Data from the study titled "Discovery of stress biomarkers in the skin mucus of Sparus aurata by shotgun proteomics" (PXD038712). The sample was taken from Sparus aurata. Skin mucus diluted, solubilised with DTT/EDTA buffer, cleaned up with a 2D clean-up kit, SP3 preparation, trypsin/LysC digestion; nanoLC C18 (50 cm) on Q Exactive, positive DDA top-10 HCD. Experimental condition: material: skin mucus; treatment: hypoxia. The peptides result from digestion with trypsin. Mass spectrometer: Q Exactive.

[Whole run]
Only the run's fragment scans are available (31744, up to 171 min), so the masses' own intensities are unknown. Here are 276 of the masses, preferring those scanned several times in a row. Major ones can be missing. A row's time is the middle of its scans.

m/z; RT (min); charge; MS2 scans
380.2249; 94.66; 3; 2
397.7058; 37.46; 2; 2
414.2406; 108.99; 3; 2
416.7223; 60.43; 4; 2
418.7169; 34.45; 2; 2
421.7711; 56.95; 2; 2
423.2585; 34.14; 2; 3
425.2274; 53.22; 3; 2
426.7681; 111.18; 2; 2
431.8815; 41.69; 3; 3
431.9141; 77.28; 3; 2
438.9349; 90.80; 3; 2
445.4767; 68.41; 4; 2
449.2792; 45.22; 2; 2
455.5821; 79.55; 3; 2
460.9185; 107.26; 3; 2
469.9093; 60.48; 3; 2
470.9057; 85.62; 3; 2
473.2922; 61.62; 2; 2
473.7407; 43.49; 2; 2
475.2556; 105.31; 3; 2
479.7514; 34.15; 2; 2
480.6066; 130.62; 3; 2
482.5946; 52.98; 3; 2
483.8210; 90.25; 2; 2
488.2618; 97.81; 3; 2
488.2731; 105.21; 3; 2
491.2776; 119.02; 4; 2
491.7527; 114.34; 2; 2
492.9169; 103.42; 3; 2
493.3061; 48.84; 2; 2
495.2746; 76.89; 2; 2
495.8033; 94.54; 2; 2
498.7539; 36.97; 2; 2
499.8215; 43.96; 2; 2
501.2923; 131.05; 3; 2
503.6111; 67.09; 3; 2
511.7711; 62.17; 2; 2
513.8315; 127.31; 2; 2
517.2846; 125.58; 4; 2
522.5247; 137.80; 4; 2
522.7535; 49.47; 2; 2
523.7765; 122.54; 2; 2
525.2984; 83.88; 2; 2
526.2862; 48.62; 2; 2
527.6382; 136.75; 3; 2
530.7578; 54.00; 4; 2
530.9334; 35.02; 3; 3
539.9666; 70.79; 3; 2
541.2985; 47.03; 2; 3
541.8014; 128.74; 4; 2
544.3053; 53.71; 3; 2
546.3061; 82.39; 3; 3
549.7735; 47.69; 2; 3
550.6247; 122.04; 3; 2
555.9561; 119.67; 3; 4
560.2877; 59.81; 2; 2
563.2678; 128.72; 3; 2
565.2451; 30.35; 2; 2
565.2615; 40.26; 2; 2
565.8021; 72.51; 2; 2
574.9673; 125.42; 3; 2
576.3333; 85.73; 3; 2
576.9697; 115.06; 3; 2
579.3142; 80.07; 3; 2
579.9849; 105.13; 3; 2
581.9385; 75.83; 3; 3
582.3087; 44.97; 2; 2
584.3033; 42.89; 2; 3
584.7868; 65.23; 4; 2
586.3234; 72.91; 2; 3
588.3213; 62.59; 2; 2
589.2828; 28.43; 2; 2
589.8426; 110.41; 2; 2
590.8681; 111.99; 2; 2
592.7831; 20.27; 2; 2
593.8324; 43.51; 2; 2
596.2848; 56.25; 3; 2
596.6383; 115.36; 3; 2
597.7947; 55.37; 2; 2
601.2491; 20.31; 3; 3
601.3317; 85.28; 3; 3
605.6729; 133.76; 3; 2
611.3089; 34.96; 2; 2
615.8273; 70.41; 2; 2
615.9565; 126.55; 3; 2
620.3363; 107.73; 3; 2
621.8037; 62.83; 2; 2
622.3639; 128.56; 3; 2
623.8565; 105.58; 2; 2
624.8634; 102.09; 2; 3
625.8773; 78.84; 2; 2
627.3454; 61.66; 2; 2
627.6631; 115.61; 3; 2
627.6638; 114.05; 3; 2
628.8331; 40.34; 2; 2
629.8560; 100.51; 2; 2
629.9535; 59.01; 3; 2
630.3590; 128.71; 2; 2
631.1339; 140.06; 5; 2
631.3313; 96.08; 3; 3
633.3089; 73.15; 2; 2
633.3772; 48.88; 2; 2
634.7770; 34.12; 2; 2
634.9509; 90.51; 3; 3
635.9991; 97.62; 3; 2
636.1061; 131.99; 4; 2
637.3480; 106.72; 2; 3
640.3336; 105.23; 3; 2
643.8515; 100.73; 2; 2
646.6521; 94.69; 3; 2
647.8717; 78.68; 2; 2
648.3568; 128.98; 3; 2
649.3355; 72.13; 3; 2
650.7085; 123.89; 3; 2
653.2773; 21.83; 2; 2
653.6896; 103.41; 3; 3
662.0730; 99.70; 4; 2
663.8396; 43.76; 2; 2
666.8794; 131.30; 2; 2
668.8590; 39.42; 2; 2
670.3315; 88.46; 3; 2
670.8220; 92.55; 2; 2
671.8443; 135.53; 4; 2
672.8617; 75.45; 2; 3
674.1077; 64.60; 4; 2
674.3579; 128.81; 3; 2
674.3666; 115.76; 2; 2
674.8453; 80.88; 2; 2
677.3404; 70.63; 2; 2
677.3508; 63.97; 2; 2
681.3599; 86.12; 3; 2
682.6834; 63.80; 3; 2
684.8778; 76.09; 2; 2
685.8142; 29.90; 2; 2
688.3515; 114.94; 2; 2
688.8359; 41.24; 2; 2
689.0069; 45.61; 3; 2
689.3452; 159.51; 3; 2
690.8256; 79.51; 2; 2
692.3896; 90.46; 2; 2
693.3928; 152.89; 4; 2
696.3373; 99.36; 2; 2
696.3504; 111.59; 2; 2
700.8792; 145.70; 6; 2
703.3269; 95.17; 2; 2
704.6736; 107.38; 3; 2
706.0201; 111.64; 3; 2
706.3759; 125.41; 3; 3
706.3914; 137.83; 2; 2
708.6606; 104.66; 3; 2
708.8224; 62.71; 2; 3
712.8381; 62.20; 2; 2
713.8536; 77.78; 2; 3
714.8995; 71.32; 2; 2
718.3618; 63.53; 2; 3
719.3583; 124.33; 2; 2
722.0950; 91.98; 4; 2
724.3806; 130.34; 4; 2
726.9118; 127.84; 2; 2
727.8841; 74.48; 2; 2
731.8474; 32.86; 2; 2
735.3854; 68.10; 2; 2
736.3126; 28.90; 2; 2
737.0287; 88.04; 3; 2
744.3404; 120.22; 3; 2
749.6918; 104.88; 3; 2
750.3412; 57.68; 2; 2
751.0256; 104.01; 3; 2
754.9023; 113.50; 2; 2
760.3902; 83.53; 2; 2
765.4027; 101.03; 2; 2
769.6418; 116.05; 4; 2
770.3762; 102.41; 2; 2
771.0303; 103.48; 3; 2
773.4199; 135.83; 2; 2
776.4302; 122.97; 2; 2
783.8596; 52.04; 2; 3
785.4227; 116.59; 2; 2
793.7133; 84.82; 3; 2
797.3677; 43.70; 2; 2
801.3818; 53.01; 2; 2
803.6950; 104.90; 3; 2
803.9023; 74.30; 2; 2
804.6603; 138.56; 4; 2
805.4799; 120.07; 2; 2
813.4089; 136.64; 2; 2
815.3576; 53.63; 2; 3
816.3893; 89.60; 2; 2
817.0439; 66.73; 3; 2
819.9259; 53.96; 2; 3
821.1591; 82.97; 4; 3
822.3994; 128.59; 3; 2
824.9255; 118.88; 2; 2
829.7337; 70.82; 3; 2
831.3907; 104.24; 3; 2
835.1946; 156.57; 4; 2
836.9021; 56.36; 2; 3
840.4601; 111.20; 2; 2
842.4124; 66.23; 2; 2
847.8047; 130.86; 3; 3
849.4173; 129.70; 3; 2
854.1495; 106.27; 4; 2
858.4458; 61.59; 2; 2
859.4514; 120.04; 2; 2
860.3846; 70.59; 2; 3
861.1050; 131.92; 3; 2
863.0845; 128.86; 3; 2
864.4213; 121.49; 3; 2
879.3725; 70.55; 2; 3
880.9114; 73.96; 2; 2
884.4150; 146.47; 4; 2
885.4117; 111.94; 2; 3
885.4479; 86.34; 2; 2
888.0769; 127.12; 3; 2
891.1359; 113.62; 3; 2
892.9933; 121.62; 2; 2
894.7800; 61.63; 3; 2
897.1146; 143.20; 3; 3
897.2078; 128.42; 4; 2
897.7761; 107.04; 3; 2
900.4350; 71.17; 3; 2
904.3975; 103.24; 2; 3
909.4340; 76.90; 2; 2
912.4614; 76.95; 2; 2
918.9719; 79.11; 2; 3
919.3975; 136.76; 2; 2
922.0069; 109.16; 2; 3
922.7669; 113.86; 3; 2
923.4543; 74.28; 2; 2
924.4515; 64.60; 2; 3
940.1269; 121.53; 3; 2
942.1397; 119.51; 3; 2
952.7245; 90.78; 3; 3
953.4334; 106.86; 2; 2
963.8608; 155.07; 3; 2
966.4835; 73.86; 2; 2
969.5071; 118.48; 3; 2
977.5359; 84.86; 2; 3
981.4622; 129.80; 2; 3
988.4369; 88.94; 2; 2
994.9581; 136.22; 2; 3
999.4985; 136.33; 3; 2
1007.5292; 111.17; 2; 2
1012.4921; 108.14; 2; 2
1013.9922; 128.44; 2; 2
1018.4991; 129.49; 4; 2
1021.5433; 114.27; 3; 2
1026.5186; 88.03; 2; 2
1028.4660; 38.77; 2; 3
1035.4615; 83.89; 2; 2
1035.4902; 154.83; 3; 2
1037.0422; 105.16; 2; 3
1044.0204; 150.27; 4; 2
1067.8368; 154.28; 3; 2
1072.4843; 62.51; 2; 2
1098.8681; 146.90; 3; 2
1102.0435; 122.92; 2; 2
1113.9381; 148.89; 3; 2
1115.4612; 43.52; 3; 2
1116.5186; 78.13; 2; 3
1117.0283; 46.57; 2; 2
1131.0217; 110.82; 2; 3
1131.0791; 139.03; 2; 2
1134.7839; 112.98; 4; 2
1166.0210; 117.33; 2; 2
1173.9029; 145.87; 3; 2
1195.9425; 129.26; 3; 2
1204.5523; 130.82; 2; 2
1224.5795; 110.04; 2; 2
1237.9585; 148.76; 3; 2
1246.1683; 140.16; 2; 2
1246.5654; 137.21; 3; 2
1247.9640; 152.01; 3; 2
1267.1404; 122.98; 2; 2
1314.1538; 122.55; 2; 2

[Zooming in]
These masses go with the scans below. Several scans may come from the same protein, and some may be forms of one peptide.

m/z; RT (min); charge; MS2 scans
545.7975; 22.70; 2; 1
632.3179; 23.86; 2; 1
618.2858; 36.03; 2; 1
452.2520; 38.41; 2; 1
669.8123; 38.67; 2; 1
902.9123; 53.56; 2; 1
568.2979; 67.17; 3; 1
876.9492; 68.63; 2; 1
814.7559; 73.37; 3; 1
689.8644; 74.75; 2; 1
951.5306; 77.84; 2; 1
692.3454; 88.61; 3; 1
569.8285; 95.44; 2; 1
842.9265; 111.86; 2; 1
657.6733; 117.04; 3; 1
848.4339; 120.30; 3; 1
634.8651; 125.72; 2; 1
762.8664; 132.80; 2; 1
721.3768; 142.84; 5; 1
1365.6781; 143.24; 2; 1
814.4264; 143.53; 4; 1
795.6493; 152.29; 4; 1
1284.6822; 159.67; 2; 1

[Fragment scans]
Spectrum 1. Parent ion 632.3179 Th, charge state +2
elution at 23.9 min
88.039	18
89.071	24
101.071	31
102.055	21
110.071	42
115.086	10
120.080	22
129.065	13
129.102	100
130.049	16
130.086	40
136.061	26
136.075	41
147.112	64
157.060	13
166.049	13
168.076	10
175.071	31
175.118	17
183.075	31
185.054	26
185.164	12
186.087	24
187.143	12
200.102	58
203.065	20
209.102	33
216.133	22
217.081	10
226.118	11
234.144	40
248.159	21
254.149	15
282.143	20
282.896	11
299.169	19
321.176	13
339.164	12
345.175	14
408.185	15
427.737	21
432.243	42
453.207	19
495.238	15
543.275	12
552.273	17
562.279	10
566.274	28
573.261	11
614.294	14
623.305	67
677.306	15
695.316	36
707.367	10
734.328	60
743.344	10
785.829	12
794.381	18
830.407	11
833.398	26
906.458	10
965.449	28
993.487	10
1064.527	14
Best match: QGLGNVEASSSSK
Confidence: 90%
Protein: Nibrin (nbn, A0A671WXL8)
Peaks accounted for:
m/z 101.071: a1
m/z 102.055: Imm-E
m/z 129.102: y1-H2O
m/z 130.086: y1-NH3
m/z 147.112: y1
m/z 168.076: b2-H2O
m/z 186.087: b2
m/z 216.133: y2-H2O
m/z 234.144: y2
m/z 282.143: b3-NH3
m/z 299.169: b3
m/z 321.176: y3
m/z 339.164: b4-NH3
m/z 453.207: b5-NH3
m/z 495.238: y5
m/z 552.273: b6-NH3
m/z 566.274: y6
m/z 623.305: precursor-H2O++
m/z 677.306: y7-H2O
m/z 695.316: y7
m/z 794.381: y8
m/z 965.449: y10

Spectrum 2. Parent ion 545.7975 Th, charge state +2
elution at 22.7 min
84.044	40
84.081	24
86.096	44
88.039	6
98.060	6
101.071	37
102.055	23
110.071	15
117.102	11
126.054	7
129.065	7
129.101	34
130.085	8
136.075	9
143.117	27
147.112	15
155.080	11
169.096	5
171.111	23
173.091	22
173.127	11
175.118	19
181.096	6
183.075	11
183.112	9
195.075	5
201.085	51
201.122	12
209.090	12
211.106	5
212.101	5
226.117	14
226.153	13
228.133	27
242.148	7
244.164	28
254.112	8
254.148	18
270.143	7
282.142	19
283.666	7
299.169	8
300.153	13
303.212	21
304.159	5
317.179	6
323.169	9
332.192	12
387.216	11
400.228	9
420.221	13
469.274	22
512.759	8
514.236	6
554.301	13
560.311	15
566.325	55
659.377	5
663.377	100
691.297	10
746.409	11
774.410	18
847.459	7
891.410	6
Best match: EAVQPPPQPK
Confidence: 99%
Protein: GRB10 interacting GYF protein 2 (GIGYF2, A0A671Z0I3)
Peaks accounted for:
m/z 84.044: Imm-E-H2O
m/z 84.081: Imm-K-NH3
m/z 101.071: Imm-Q
m/z 102.055: a1
m/z 129.101: y1-H2O
m/z 130.085: y1-NH3
m/z 147.112: y1
m/z 173.091: a2
m/z 183.075: b2-H2O
m/z 201.085: b2
m/z 226.153: y2-H2O
m/z 244.164: y2
m/z 282.142: b3-H2O
m/z 283.666: y5++
m/z 299.169: internal-AVQ
m/z 300.153: b3
m/z 323.169: internal-QPP
m/z 332.192: y6++
m/z 420.221: internal-QPPP
m/z 469.274: y4
m/z 566.325: y5
m/z 663.377: y6
m/z 774.410: y7-NH3

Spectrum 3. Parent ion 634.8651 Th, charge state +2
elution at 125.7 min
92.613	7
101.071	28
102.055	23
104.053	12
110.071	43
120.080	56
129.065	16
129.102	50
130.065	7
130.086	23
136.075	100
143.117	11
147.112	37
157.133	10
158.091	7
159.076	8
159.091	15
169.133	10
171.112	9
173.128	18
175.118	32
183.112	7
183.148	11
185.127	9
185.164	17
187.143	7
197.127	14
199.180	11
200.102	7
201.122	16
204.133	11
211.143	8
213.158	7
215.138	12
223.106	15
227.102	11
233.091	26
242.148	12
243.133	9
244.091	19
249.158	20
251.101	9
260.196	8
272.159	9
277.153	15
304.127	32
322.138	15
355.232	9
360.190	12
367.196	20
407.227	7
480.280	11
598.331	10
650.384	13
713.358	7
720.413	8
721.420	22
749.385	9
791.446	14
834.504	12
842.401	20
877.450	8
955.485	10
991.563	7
Best match: YSALIAGIIYGK
Confidence: 99%
Protein: ATP synthase F(0) complex subunit e, mitochondrial (ATP5I, A0A0F6MX52)
Peaks accounted for:
m/z 129.102: y1-H2O
m/z 130.086: y1-NH3
m/z 136.075: Imm-Y
m/z 147.112: y1
m/z 204.133: y2
m/z 223.106: a2
m/z 233.091: b2-H2O
m/z 242.148: internal-IAG
m/z 251.101: b2
m/z 272.159: internal-SAL
m/z 304.127: b3-H2O
m/z 322.138: b3
m/z 355.232: internal-LIAG
m/z 367.196: y3
m/z 480.280: y4
m/z 650.384: y6
m/z 721.420: y7
m/z 834.504: y8
Probable co-eluting peptide: GADALEDFLYR (2+), giving b2 129.065, y1 175.118, b3 244.091, y4 598.331, y5 713.358, y6 842.401, y7 955.485

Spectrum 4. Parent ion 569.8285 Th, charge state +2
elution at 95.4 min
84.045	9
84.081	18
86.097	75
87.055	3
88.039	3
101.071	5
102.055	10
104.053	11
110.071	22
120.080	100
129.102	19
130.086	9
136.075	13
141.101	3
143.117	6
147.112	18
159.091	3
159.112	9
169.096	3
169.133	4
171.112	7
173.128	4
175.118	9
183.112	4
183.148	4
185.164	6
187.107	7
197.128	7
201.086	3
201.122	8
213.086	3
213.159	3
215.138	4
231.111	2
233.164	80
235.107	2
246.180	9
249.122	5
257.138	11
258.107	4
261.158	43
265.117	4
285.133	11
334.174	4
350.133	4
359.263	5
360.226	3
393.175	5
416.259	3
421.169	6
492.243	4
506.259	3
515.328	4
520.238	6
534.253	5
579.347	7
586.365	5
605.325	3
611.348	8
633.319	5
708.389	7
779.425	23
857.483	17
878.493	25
Best match: FLVAEGYIVK
Confidence: 99%
Protein: Mixed lineage kinase domain like pseudokinase (MLKL, A0A671U353)
Peaks accounted for:
m/z 84.045: Imm-E-H2O
m/z 84.081: Imm-K-NH3
m/z 86.097: Imm-L/I
m/z 102.055: Imm-E
m/z 120.080: Imm-F
m/z 129.102: y1-H2O
m/z 130.086: y1-NH3
m/z 136.075: Imm-Y
m/z 143.117: internal-VA-CO
m/z 147.112: y1
m/z 171.112: internal-VA
m/z 185.164: internal-LV-CO
m/z 201.086: internal-AE
m/z 213.159: internal-LV
m/z 233.164: a2
m/z 246.180: y2
m/z 258.107: internal-AEG
m/z 261.158: b2
m/z 334.174: internal-GYI
m/z 350.133: internal-EGY
m/z 359.263: y3
m/z 360.226: b3
m/z 421.169: internal-AEGY
m/z 579.347: y5
m/z 708.389: y6
m/z 779.425: y7
m/z 878.493: y8

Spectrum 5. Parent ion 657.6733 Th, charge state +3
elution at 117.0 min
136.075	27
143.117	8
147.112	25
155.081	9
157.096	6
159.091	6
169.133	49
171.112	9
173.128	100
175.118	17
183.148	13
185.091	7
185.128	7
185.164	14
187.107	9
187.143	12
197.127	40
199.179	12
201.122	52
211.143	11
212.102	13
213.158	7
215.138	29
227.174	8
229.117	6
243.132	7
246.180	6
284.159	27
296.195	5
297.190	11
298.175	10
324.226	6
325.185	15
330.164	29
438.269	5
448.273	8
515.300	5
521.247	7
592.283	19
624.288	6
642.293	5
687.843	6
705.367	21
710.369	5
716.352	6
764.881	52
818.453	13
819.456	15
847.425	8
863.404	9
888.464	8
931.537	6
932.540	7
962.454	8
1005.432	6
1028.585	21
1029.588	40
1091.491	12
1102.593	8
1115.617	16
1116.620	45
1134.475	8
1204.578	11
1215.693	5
Best match: TVELPGGLLEDHFDTTVK
Confidence: 99%
Protein: Aminopeptidase (ERAP1, A0A671WWM2)
Peaks accounted for:
m/z 147.112: y1
m/z 173.128: a2
m/z 201.122: b2
m/z 212.102: internal-PGG
m/z 246.180: y2
m/z 325.185: internal-LPGG
m/z 330.164: b3
m/z 438.269: internal-PGGLL
m/z 448.273: y4
m/z 687.843: y12++
m/z 710.369: y6
m/z 716.352: y13++
m/z 764.881: y14++
m/z 847.425: y7
m/z 962.454: y8
m/z 1091.491: y9
m/z 1204.578: y10

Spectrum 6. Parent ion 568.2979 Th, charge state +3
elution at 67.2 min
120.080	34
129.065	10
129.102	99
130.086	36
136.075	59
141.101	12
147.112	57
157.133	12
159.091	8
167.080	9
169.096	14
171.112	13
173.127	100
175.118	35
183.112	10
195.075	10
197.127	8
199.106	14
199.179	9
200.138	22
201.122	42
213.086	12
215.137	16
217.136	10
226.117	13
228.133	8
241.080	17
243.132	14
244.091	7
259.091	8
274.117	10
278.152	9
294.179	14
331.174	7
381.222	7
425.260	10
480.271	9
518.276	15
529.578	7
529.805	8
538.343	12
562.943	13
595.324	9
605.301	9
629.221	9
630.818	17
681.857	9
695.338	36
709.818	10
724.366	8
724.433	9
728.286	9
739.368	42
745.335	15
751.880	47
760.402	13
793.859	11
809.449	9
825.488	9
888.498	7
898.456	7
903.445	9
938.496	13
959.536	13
Best match: SLLEIQREEAQQMK
Confidence: 90%
Protein: GRB10 interacting GYF protein 2 (GIGYF2, A0A671Z0I3)
Peaks accounted for:
m/z 129.102: y1-H2O
m/z 130.086: y1-NH3
m/z 147.112: y1
m/z 173.127: a2
m/z 183.112: b2-H2O
m/z 201.122: b2
m/z 278.152: y2
m/z 605.301: y5
m/z 630.818: y10++
m/z 695.338: y11++
m/z 751.880: y12++

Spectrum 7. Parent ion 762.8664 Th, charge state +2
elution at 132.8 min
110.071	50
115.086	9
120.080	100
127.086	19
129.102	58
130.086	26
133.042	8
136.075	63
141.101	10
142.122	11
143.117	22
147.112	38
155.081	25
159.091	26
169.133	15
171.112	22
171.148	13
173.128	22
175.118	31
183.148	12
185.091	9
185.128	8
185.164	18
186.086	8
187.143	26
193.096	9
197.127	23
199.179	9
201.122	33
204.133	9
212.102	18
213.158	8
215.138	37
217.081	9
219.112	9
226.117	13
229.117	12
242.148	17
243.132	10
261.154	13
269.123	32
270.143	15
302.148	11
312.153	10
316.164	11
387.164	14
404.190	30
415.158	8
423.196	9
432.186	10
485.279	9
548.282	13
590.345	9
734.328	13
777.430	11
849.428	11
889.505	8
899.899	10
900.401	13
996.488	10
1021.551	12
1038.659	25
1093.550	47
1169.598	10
Best match: GPNYPFGIMGMVNK
Confidence: 90%
Protein: Cold shock domain-containing protein E1 (CSDE1, A0A671Y4G4)
Peaks accounted for:
m/z 120.080: Imm-F
m/z 127.086: a2
m/z 129.102: y1-H2O
m/z 130.086: y1-NH3
m/z 136.075: Imm-Y
m/z 147.112: y1
m/z 155.081: b2
m/z 261.154: y2
m/z 269.123: b3
m/z 302.148: internal-PFG
m/z 404.190: a4
m/z 415.158: b4-NH3
m/z 432.186: b4
m/z 548.282: y5
m/z 849.428: y8
m/z 996.488: y9
m/z 1093.550: y10

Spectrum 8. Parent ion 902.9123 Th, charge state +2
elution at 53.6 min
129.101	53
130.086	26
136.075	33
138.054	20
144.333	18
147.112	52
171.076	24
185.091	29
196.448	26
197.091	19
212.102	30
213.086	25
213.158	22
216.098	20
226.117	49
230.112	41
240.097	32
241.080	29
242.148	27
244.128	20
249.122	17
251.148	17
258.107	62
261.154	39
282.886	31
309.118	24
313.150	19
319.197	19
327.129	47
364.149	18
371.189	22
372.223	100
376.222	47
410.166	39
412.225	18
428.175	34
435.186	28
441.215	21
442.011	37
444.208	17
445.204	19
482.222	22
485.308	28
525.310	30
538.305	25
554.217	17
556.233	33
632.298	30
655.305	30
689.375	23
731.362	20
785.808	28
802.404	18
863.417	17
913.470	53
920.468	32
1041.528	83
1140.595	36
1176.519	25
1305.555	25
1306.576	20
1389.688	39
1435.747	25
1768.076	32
Best match: QEIQESNMDEDLPQK picked at isotope +1
Confidence: 99%
Protein: Nibrin (nbn, A0A671WXL8)
Peaks accounted for:
m/z 129.101: y1-H2O
m/z 130.086: y1-NH3
m/z 147.112: y1
m/z 230.112: a2
m/z 240.097: b2-H2O
m/z 241.080: b2-NH3
m/z 258.107: b2
m/z 371.189: b3
m/z 372.223: y3
m/z 482.222: b4-NH3
m/z 485.308: y4
m/z 1176.519: y10
m/z 1305.555: y11

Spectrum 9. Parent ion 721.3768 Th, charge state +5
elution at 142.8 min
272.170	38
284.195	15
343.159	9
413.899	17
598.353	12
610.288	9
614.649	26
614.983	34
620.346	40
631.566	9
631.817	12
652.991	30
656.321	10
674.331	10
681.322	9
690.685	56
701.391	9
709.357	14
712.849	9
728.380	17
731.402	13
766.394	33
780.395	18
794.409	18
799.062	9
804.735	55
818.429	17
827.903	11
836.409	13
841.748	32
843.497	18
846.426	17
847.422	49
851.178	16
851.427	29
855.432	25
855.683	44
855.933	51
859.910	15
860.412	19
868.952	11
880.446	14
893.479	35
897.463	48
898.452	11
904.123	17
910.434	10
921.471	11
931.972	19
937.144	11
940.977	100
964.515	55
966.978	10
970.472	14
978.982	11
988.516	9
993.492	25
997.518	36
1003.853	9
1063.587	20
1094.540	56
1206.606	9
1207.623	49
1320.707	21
Best match: ALSGAGHSLVAVQDNLIDAVWMDRPERPSTQLR
Confidence: 90%
Protein: Xaa-Pro aminopeptidase 1 (XPNPEP1, A0A671WIK1)
Peaks accounted for:
m/z 343.159: internal-VQD
m/z 413.899: y10+++
m/z 614.649: y15+++
m/z 614.983: y15+++ isotope
m/z 620.346: y10++
m/z 652.991: y16+++
m/z 681.322: b8
m/z 690.685: y17+++
m/z 701.391: y6
m/z 728.380: y18+++
m/z 766.394: y19+++
m/z 794.409: b9
m/z 804.735: y20+++
m/z 827.903: y13-NH3++
m/z 836.409: y13++
m/z 847.422: y21+++
m/z 880.446: y22+++
m/z 893.479: b10
m/z 904.123: y23+++
m/z 921.471: y15++
m/z 937.144: y24+++
m/z 964.515: b11
m/z 970.472: y16-NH3++
m/z 978.982: y16++
m/z 1003.853: y26+++
m/z 1063.587: b12
m/z 1206.606: y20++
Probable co-eluting peptide: GILSGTSDLLLTFDEAEVRK (3+), giving b3 284.195, y6 731.402, y7 846.426, y8 993.492, y9 1094.540, y10 1207.623, y11 1320.707

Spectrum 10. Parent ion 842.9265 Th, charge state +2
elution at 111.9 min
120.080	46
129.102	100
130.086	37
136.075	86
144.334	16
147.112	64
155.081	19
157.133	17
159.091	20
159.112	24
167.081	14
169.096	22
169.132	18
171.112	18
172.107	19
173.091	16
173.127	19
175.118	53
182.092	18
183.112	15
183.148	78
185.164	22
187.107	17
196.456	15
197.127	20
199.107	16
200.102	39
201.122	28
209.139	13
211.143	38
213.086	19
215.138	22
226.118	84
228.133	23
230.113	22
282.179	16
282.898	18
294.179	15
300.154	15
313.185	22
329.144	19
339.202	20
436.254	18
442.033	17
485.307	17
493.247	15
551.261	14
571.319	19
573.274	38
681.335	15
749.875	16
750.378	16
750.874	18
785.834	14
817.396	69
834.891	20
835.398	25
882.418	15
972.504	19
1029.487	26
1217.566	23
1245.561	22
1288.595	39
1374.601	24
Best match: SVPIATNGQPFPWDR
Confidence: 90%
Protein: Aminopeptidase (ERAP1, A0A671WWM2)
Peaks accounted for:
m/z 120.080: Imm-F
m/z 159.091: Imm-W
m/z 159.112: a2
m/z 169.096: b2-H2O
m/z 175.118: y1
m/z 187.107: b2
m/z 282.179: internal-PIA
m/z 573.274: y4
m/z 749.875: y13++
m/z 750.378: y13++ isotope
m/z 750.874: y13++ 2nd isotope
m/z 817.396: y6
m/z 1217.566: y10
m/z 1288.595: y11

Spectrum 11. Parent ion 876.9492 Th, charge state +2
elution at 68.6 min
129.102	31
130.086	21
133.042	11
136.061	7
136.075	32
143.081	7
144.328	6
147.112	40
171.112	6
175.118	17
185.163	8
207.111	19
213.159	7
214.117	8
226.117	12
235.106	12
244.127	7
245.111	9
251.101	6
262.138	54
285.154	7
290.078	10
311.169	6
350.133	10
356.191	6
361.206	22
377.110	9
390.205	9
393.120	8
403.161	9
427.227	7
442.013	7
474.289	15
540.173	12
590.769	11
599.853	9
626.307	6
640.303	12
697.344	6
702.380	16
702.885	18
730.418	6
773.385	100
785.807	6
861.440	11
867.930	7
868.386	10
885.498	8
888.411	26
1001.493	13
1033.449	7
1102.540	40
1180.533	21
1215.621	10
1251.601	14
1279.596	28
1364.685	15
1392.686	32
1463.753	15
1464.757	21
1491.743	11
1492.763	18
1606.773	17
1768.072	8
Best match: AYDSFQRPSAGVLVDK
Confidence: 99%
Protein: a variant or close relative of Mixed lineage kinase domain like pseudokinase (MLKL, A0A671U353)
Peaks accounted for:
m/z 129.102: y1-H2O
m/z 130.086: y1-NH3
m/z 136.075: Imm-Y
m/z 147.112: y1
m/z 185.163: internal-VL-CO
m/z 207.111: a2
m/z 213.159: internal-VL
m/z 235.106: b2
m/z 244.127: y2-H2O
m/z 245.111: y2-NH3
m/z 262.138: y2
m/z 350.133: b3
m/z 361.206: y3
m/z 474.289: y4
m/z 590.769: b11++
m/z 640.303: b12++
m/z 702.380: y13++
m/z 702.885: y13++ isotope
m/z 868.386: b7
m/z 885.498: y9
m/z 1180.533: b11
m/z 1251.601: a12
m/z 1279.596: b12
m/z 1364.685: a13
m/z 1392.686: b13
m/z 1463.753: a14
m/z 1464.757: a14 isotope
m/z 1491.743: b14
m/z 1606.773: b15
Probable co-eluting peptide: YSC[+57.0215]EITLDPNTANTR (2+), giving y1 175.118, b2 251.101, y3 390.205, b4 540.173, y7 773.385, y8 888.411, y9 1001.493, y10 1102.540, y11 1215.621

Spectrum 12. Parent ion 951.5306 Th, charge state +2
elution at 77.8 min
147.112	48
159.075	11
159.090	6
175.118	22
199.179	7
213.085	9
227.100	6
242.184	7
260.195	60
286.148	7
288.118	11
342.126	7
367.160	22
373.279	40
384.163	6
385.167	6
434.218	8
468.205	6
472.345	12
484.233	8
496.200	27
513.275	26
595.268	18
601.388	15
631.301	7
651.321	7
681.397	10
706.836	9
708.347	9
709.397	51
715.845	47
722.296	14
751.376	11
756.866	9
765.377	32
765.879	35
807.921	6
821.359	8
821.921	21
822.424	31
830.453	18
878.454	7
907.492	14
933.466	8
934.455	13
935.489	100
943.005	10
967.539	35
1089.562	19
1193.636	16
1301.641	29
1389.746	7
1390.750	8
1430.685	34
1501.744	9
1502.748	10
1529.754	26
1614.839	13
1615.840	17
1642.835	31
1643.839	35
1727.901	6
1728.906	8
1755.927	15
Best match: not identified

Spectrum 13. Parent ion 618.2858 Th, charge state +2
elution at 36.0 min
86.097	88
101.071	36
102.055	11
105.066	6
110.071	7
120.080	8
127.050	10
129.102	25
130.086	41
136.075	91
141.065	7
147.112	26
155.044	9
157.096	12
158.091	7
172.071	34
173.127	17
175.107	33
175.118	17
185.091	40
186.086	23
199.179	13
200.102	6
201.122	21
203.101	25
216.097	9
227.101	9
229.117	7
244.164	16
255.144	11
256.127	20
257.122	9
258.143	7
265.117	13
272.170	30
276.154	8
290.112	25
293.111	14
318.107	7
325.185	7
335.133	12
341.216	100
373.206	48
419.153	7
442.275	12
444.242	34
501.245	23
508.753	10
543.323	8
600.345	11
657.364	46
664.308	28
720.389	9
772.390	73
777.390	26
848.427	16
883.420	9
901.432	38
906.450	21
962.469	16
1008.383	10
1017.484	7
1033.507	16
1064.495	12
Best match: GNYEDGGTGLPR
Confidence: 99%
Protein: GRB10 interacting GYF protein 2 (GIGYF2, A0A671Z0I3)
Peaks accounted for:
m/z 86.097: Imm-L/I
m/z 102.055: Imm-E
m/z 136.075: Imm-Y
m/z 155.044: b2-NH3
m/z 158.091: y1-NH3
m/z 172.071: b2
m/z 175.118: y1
m/z 216.097: internal-GGT
m/z 255.144: y2-NH3
m/z 272.170: y2
m/z 318.107: b3-NH3
m/z 335.133: b3
m/z 442.275: y4
m/z 543.323: y5
m/z 600.345: y6
m/z 657.364: y7
m/z 772.390: y8
m/z 883.420: y9-H2O
m/z 901.432: y9
m/z 1064.495: y10
Probable co-eluting peptide: TTANAIYC[+57.0215]PPK (2+), giving y1 147.112, b2 203.101, y2 244.164, y3 341.216, y4 501.245, y5 664.308, y6 777.390, y7 848.427, y8 962.469, y9 1033.507

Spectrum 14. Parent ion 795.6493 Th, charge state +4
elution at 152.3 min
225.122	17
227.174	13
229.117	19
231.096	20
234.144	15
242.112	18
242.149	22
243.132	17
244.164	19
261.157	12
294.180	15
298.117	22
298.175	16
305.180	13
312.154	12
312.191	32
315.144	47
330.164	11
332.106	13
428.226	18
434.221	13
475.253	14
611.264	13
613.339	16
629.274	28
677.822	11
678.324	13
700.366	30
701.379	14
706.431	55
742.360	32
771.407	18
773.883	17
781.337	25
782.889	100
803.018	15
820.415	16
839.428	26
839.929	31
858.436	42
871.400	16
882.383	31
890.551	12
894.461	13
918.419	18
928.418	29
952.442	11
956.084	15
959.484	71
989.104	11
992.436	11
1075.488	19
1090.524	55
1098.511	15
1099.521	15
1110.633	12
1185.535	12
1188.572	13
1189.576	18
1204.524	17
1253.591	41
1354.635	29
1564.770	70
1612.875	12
Best match: TDDPSLIEGFLWQIPLTYMTSASSTIHR
Confidence: 99%
Protein: Aminopeptidase (ERAP1, A0A671WWM2)
Peaks accounted for:
m/z 225.122: internal-IE-H2O
m/z 227.174: internal-LI
m/z 242.149: internal-QI
m/z 243.132: internal-IE
m/z 261.157: internal-FL
m/z 294.180: internal-PLT-H2O
m/z 298.175: internal-PSL
m/z 312.191: internal-PLT
m/z 315.144: internal-WQ
m/z 332.106: b3
m/z 428.226: internal-LWQ
m/z 475.253: internal-PLTY
m/z 611.264: b6-H2O
m/z 613.339: y5
m/z 629.274: b6
m/z 677.822: y12++
m/z 678.324: y12++ isotope
m/z 700.366: y6
m/z 742.360: b7
m/z 771.407: y7
m/z 773.883: y14-H2O++
m/z 782.889: y14++
m/z 839.428: y15++
m/z 839.929: y15++ isotope
m/z 858.436: y8
m/z 871.400: b8
m/z 894.461: y16-H2O++
m/z 928.418: b9
m/z 959.484: y9
m/z 1075.488: b10
m/z 1090.524: y10
m/z 1188.572: b11
m/z 1189.576: b11 isotope
m/z 1253.591: y11
m/z 1354.635: y12
m/z 1564.770: y14

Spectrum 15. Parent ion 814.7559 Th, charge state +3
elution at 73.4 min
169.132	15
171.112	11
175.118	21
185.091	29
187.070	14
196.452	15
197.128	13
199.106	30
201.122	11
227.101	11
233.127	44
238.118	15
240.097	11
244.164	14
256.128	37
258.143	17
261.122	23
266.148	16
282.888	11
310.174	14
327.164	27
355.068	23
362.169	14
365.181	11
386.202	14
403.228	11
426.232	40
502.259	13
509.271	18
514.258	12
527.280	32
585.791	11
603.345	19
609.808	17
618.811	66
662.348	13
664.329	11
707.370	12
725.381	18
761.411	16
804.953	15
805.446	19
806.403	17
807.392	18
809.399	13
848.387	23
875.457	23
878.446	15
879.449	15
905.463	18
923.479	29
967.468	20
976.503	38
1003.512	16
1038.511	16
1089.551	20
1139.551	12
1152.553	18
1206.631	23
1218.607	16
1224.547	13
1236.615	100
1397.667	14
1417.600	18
Best match: SPAAVTPTPTPSVPYTNGTTVQQK
Confidence: 98%
Protein: Eukaryotic translation elongation factor 1 delta b (guanine nucleotide exchange protein) (EEF1D, A0A671VTI6)
Peaks accounted for:
m/z 169.132: internal-VP-CO
m/z 171.112: internal-AV
m/z 185.091: b2
m/z 197.128: internal-VP
m/z 199.106: internal-TP
m/z 201.122: internal-VT
m/z 233.127: internal-PY-CO
m/z 238.118: b3-H2O
m/z 256.128: b3
m/z 258.143: y2-NH3
m/z 261.122: internal-PY
m/z 327.164: b4
m/z 362.169: internal-PYT
m/z 386.202: y3-NH3
m/z 403.228: y3
m/z 426.232: b5
m/z 509.271: b6-H2O
m/z 527.280: b6
m/z 603.345: y5
m/z 609.808: y11-H2O++
m/z 618.811: y11++
m/z 707.370: b8-H2O
m/z 725.381: b8
m/z 761.411: y7
m/z 875.457: y8
m/z 905.463: b10-H2O
m/z 923.479: b10
m/z 976.503: y9
m/z 1089.551: b12-H2O
m/z 1206.631: b13
m/z 1218.607: y11-H2O
m/z 1236.615: y11

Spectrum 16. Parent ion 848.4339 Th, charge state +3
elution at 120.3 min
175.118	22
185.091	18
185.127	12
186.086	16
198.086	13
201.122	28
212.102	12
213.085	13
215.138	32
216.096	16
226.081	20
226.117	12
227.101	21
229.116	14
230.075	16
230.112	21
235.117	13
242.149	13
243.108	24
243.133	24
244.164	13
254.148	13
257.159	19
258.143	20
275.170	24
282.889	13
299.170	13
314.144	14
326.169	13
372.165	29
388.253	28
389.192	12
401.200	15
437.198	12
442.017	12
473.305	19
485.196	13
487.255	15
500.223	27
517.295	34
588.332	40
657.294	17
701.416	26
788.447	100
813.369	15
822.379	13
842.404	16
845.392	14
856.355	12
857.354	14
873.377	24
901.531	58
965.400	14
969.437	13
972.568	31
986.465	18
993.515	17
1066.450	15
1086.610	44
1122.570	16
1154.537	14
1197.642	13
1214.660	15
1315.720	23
Best match: WGQQSTNALNQTQNALSLAEIQK
Confidence: 99%
Protein: GRB10 interacting GYF protein 2 (GIGYF2, A0A671Z0I3)
Peaks accounted for:
m/z 185.127: internal-AL
m/z 186.086: internal-GQ
m/z 198.086: internal-QS-H2O
m/z 201.122: internal-LS
m/z 212.102: internal-QT-H2O
m/z 215.138: internal-EI-CO
m/z 216.096: internal-QS
m/z 230.112: internal-QT
m/z 242.149: internal-IQ
m/z 243.108: internal-NQ
m/z 243.133: internal-EI
m/z 257.159: y2-H2O
m/z 258.143: y2-NH3
m/z 275.170: y2
m/z 299.170: internal-NAL
m/z 314.144: internal-GQQ
m/z 372.165: b3
m/z 388.253: y3
m/z 401.200: internal-SLAE
m/z 500.223: b4
m/z 517.295: y4
m/z 588.332: y5
m/z 701.416: y6
m/z 788.447: y7
m/z 845.392: a8
m/z 856.355: b8-NH3
m/z 873.377: b8
m/z 901.531: y8
m/z 969.437: b9-NH3
m/z 972.568: y9
m/z 986.465: b9
m/z 1086.610: y10
m/z 1197.642: y11-NH3
m/z 1214.660: y11
m/z 1315.720: y12

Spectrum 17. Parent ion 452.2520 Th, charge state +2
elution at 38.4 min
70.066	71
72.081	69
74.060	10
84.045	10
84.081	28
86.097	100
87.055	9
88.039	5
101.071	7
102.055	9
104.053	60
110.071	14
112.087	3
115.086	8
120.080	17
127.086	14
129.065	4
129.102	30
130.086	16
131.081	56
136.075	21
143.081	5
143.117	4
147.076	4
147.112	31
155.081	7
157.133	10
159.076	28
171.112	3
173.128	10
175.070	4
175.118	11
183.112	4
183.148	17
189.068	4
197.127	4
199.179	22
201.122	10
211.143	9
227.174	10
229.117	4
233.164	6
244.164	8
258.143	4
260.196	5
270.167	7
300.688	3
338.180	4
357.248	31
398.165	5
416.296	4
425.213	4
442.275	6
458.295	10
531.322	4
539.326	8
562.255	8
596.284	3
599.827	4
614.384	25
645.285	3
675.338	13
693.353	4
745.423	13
Best match: SAMGVTPLK
Confidence: 99%
Protein: Aminopeptidase (ERAP1, A0A671WWM2)
Peaks accounted for:
m/z 70.066: Imm-P
m/z 72.081: Imm-V
m/z 74.060: Imm-T
m/z 84.081: Imm-K-NH3
m/z 86.097: Imm-L/I
m/z 104.053: Imm-M
m/z 129.102: y1-H2O
m/z 130.086: y1-NH3
m/z 131.081: a2
m/z 147.112: y1
m/z 159.076: b2
m/z 173.128: internal-VT-CO
m/z 183.112: internal-VT-H2O
m/z 183.148: internal-PL-CO
m/z 189.068: internal-MG
m/z 201.122: internal-VT
m/z 211.143: internal-PL
m/z 258.143: internal-GVT
m/z 260.196: y2
m/z 357.248: y3
m/z 458.295: y4
m/z 614.384: y6
m/z 745.423: y7

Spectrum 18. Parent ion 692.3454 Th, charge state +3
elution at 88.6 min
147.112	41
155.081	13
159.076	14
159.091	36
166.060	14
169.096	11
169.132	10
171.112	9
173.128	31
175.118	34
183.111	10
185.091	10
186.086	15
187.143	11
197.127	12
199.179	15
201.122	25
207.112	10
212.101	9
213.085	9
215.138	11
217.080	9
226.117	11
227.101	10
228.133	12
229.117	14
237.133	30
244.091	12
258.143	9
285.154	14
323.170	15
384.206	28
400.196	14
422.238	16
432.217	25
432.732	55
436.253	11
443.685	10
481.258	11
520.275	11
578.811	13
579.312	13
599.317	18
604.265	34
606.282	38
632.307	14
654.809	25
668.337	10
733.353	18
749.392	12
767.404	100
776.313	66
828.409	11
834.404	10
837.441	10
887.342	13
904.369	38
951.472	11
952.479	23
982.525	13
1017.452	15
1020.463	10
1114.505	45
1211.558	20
Best match: VPFTPGPAPPPLQGDGDQER
Confidence: 99%
Protein: GRB10 interacting GYF protein 2 (GIGYF2, A0A671Z0I3)
Peaks accounted for:
m/z 155.081: internal-PG
m/z 169.096: internal-PA
m/z 169.132: a2
m/z 175.118: y1
m/z 186.086: internal-QG
m/z 197.127: b2
m/z 226.117: internal-GPA
m/z 244.091: internal-DQ
m/z 323.170: internal-PGPA
m/z 432.217: y3
m/z 436.253: internal-PPLQ
m/z 443.685: y8-H2O++
m/z 599.317: b6
m/z 604.265: y5
m/z 606.282: y11++
m/z 654.809: y12++
m/z 749.392: b8-H2O
m/z 767.404: b8
m/z 776.313: y7
m/z 887.342: y8-NH3
m/z 904.369: y8
m/z 1017.452: y9
m/z 1114.505: y10
m/z 1211.558: y11

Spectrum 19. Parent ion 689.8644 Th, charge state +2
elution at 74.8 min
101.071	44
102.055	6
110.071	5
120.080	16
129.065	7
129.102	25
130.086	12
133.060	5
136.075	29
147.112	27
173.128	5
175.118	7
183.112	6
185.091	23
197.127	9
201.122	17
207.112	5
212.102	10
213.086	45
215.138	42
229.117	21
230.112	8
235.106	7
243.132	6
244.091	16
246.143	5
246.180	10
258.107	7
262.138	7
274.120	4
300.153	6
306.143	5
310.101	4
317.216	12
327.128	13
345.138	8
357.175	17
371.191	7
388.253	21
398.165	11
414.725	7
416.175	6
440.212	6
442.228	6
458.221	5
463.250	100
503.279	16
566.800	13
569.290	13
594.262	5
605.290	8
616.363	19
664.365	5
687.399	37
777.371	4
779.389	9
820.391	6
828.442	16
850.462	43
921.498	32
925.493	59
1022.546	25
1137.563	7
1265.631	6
Best match: IDQTAYALDAAVK
Confidence: 99%
Protein: Aminopeptidase (ERAP1, A0A671WWM2)
Peaks accounted for:
m/z 101.071: Imm-Q
m/z 129.102: y1-H2O
m/z 130.086: y1-NH3
m/z 136.075: Imm-Y
m/z 147.112: y1
m/z 201.122: a2
m/z 229.117: b2
m/z 246.180: y2
m/z 258.107: internal-DAA
m/z 300.153: internal-ALD
m/z 306.143: internal-AYA
m/z 317.216: y3
m/z 327.128: internal-DQT-H2O
m/z 345.138: internal-DQT
m/z 357.175: b3
m/z 371.191: internal-ALDA
m/z 388.253: y4
m/z 416.175: internal-DQTA
m/z 440.212: b4-H2O
m/z 458.221: b4
m/z 503.279: y5
m/z 566.800: y11-H2O++
m/z 616.363: y6
m/z 687.399: y7
m/z 850.462: y8
m/z 921.498: y9
m/z 1022.546: y10
m/z 1265.631: y12

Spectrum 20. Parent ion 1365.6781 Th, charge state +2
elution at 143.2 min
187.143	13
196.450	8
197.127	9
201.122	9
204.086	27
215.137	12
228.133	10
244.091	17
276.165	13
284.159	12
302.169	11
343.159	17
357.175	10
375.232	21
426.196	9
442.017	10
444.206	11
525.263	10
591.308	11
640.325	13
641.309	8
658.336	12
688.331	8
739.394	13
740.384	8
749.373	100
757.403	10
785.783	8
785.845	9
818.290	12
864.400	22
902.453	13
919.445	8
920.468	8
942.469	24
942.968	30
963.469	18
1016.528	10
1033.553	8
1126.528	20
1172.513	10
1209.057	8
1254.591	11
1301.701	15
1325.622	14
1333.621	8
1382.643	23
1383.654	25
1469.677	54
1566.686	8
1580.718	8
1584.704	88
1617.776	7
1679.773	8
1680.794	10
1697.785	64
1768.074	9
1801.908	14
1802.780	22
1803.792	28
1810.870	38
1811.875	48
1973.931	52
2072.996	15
Best match: TLSLNEVYLIDSGAQYVDGTTDVTR
Confidence: 99%
Protein: Xaa-Pro aminopeptidase 1 (XPNPEP1, A0A671WIK1)
Peaks accounted for:
m/z 187.143: a2
m/z 197.127: b2-H2O
m/z 201.122: internal-LS
m/z 215.137: b2
m/z 228.133: internal-LN
m/z 244.091: internal-NE
m/z 276.165: y2
m/z 284.159: b3-H2O
m/z 302.169: b3
m/z 343.159: internal-NEV
m/z 357.175: internal-LNE
m/z 375.232: y3
m/z 444.206: internal-SLNE
m/z 591.308: y5
m/z 640.325: b6-H2O
m/z 641.309: b6-NH3
m/z 658.336: b6
m/z 739.394: b7-H2O
m/z 740.384: b7-NH3
m/z 749.373: y7
m/z 757.403: b7
m/z 864.400: y8
m/z 902.453: b8-H2O
m/z 920.468: b8
m/z 963.469: y9
m/z 1016.528: b9-NH3
m/z 1033.553: b9
m/z 1126.528: y10
m/z 1254.591: y11
m/z 1325.622: y12
m/z 1382.643: y13
m/z 1383.654: y13 isotope
m/z 1469.677: y14
m/z 1566.686: y15-H2O
m/z 1584.704: y15
m/z 1679.773: y16-H2O
m/z 1697.785: y16
m/z 1810.870: y17
m/z 1811.875: y17 isotope
m/z 1973.931: y18
m/z 2072.996: y19

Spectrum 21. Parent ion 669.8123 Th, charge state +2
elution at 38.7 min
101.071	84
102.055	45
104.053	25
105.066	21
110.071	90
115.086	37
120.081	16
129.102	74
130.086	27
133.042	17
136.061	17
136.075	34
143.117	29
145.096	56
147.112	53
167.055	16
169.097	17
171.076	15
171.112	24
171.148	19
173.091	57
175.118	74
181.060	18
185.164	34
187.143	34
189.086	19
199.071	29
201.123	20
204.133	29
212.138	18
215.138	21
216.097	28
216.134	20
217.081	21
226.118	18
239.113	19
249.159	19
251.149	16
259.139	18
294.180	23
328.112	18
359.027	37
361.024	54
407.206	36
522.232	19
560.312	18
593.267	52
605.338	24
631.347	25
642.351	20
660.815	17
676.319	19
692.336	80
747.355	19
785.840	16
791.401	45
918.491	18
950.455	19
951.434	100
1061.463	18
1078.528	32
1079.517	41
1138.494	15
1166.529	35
Best match: TASQC[+57.0215]VVADTMR
Confidence: 99%
Protein: Nibrin (nbn, A0A671WXL8)
Peaks accounted for:
m/z 101.071: Imm-Q
m/z 104.053: Imm-M
m/z 133.042: Imm-C(cam)
m/z 145.096: a2
m/z 173.091: b2
m/z 175.118: y1
m/z 407.206: y3
m/z 522.232: y4
m/z 593.267: y5
m/z 692.336: y6
m/z 791.401: y7
m/z 951.434: y8
m/z 1166.529: y10

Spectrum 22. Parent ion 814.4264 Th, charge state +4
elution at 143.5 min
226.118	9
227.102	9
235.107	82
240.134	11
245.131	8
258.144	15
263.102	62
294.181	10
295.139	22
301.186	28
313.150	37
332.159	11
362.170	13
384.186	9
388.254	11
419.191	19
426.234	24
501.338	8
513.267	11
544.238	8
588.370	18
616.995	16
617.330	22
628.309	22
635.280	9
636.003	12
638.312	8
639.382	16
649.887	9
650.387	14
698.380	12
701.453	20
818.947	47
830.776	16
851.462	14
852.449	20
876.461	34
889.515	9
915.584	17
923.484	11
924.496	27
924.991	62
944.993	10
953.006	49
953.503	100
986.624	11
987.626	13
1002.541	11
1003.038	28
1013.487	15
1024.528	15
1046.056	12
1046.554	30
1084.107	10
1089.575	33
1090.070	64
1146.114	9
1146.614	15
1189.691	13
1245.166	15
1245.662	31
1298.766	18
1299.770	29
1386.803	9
Best match: DFVGLSFPTISSVGPNGAIIHYRPLPETNR
Confidence: 90%
Protein: Xaa-Pro aminopeptidase 1 (XPNPEP1, A0A671WIK1)
Peaks accounted for:
m/z 235.107: a2
m/z 240.134: internal-GLS-H2O
m/z 258.144: internal-GLS
m/z 263.102: b2
m/z 332.159: internal-SFP
m/z 362.170: b3
m/z 419.191: b4
m/z 698.380: y11++
m/z 818.947: y14++
m/z 924.496: y16++
m/z 953.006: y17++
m/z 953.503: y17++ isotope
m/z 1002.541: y18++
m/z 1046.056: y19++
m/z 1046.554: b21-H2O++
m/z 1089.575: y20++
m/z 1090.070: y20++ isotope
m/z 1146.114: y21++
m/z 1146.614: y21++ isotope
m/z 1245.166: y23++
m/z 1245.662: y23++ isotope
Probable co-eluting peptide: MLPAMDRPMTLPSFPDVPAGGPEVGVTLPLKPDPQIPGK (5+), giving b2 245.131, y3 301.186, y6 639.382, y8 851.462, y11 1189.691

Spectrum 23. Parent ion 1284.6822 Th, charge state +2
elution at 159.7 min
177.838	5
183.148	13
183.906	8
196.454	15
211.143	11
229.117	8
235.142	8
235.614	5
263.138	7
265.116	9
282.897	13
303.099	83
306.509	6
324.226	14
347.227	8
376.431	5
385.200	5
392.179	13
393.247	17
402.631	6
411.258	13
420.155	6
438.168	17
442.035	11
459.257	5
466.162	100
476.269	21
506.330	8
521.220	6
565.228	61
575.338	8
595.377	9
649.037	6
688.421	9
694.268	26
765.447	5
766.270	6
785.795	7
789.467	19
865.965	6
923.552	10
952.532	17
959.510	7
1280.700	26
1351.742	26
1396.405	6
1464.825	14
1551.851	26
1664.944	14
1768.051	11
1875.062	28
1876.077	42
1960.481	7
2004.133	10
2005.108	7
Best match: [+42.0106]-MEYVEPILSIASQIYTLVETVK
Confidence: 99%
Protein: Mixed lineage kinase domain like pseudokinase (MLKL, A0A671U353)
Peaks accounted for:
m/z 183.148: internal-PI-CO
m/z 211.143: internal-PI
m/z 229.117: internal-VE
m/z 235.142: internal-YV-CO
m/z 263.138: internal-YV
m/z 265.116: internal-YT
m/z 303.099: b2
m/z 324.226: internal-PIL
m/z 347.227: y3
m/z 392.179: internal-EYV
m/z 411.258: internal-PILS
m/z 438.168: a3
m/z 466.162: b3
m/z 476.269: y4
m/z 521.220: internal-EYVE
m/z 565.228: b4
m/z 575.338: y5
m/z 595.377: internal-PILSIA
m/z 688.421: y6
m/z 694.268: b5
m/z 789.467: y7
m/z 952.532: y8
m/z 1280.700: y11
m/z 1351.742: y12
m/z 1464.825: y13
m/z 1551.851: y14
m/z 1664.944: y15
m/z 1875.062: y17
m/z 1876.077: y17 isotope
m/z 2004.133: y18

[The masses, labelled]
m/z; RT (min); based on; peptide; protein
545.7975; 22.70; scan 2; EAVQPPPQPK; GIGYF2
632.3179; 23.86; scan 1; QGLGNVEASSSSK; nbn
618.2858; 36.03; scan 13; GNYEDGGTGLPR; GIGYF2
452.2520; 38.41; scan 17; SAMGVTPLK; ERAP1
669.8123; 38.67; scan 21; TASQC[+57.0215]VVADTMR; nbn
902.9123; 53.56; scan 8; QEIQESNMDEDLPQK picked at isotope +1; nbn
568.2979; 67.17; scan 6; SLLEIQREEAQQMK; GIGYF2
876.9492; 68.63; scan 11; AYDSFQRPSAGVLVDK; a variant or close relative of MLKL
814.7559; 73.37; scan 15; SPAAVTPTPTPSVPYTNGTTVQQK; EEF1D
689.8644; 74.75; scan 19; IDQTAYALDAAVK; ERAP1
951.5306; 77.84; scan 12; unlabelled; -
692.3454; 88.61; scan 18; VPFTPGPAPPPLQGDGDQER; GIGYF2
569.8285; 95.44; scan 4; FLVAEGYIVK; MLKL
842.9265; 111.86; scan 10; SVPIATNGQPFPWDR; ERAP1
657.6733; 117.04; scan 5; TVELPGGLLEDHFDTTVK; ERAP1
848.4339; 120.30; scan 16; WGQQSTNALNQTQNALSLAEIQK; GIGYF2
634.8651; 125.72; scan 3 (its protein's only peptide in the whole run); YSALIAGIIYGK; ATP5I (rests on one peptide)
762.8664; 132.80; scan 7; GPNYPFGIMGMVNK; CSDE1
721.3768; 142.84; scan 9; ALSGAGHSLVAVQDNLIDAVWMDRPERPSTQLR; XPNPEP1
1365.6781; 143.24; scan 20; TLSLNEVYLIDSGAQYVDGTTDVTR; XPNPEP1
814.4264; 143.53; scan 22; DFVGLSFPTISSVGPNGAIIHYRPLPETNR; XPNPEP1
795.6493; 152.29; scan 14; TDDPSLIEGFLWQIPLTYMTSASSTIHR; ERAP1
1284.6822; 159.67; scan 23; [+42.0106]-MEYVEPILSIASQIYTLVETVK; MLKL

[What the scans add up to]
- Scans 1, 8 and 21: 3 peptides of Nibrin (nbn, A0A671WXL8). These scans cover residues 400-411, 612-624 and 730-744 of its 845 residues.
- Scans 2, 6, 13, 16 and 18: 5 peptides of GRB10 interacting GYF protein 2 (GIGYF2, A0A671Z0I3). These scans cover residues 248-259, 636-655, 990-1012, 1066-1079 and 1144-1153 of its 1353 residues.
- Scans 4, 11 and 23: 3 peptides of Mixed lineage kinase domain like pseudokinase (MLKL, A0A671U353) or of its close relatives.
- Scans 5, 10, 14, 17 and 19: 5 peptides of Aminopeptidase (ERAP1, A0A671WWM2). These scans cover residues 30-44, 213-230, 265-277, 546-573 and 797-805 of its 940 residues.
- Scans 9, 20 and 22: 3 peptides of Xaa-Pro aminopeptidase 1 (XPNPEP1, A0A671WIK1). These scans cover residues 232-264 and 472-526 of its 717 residues.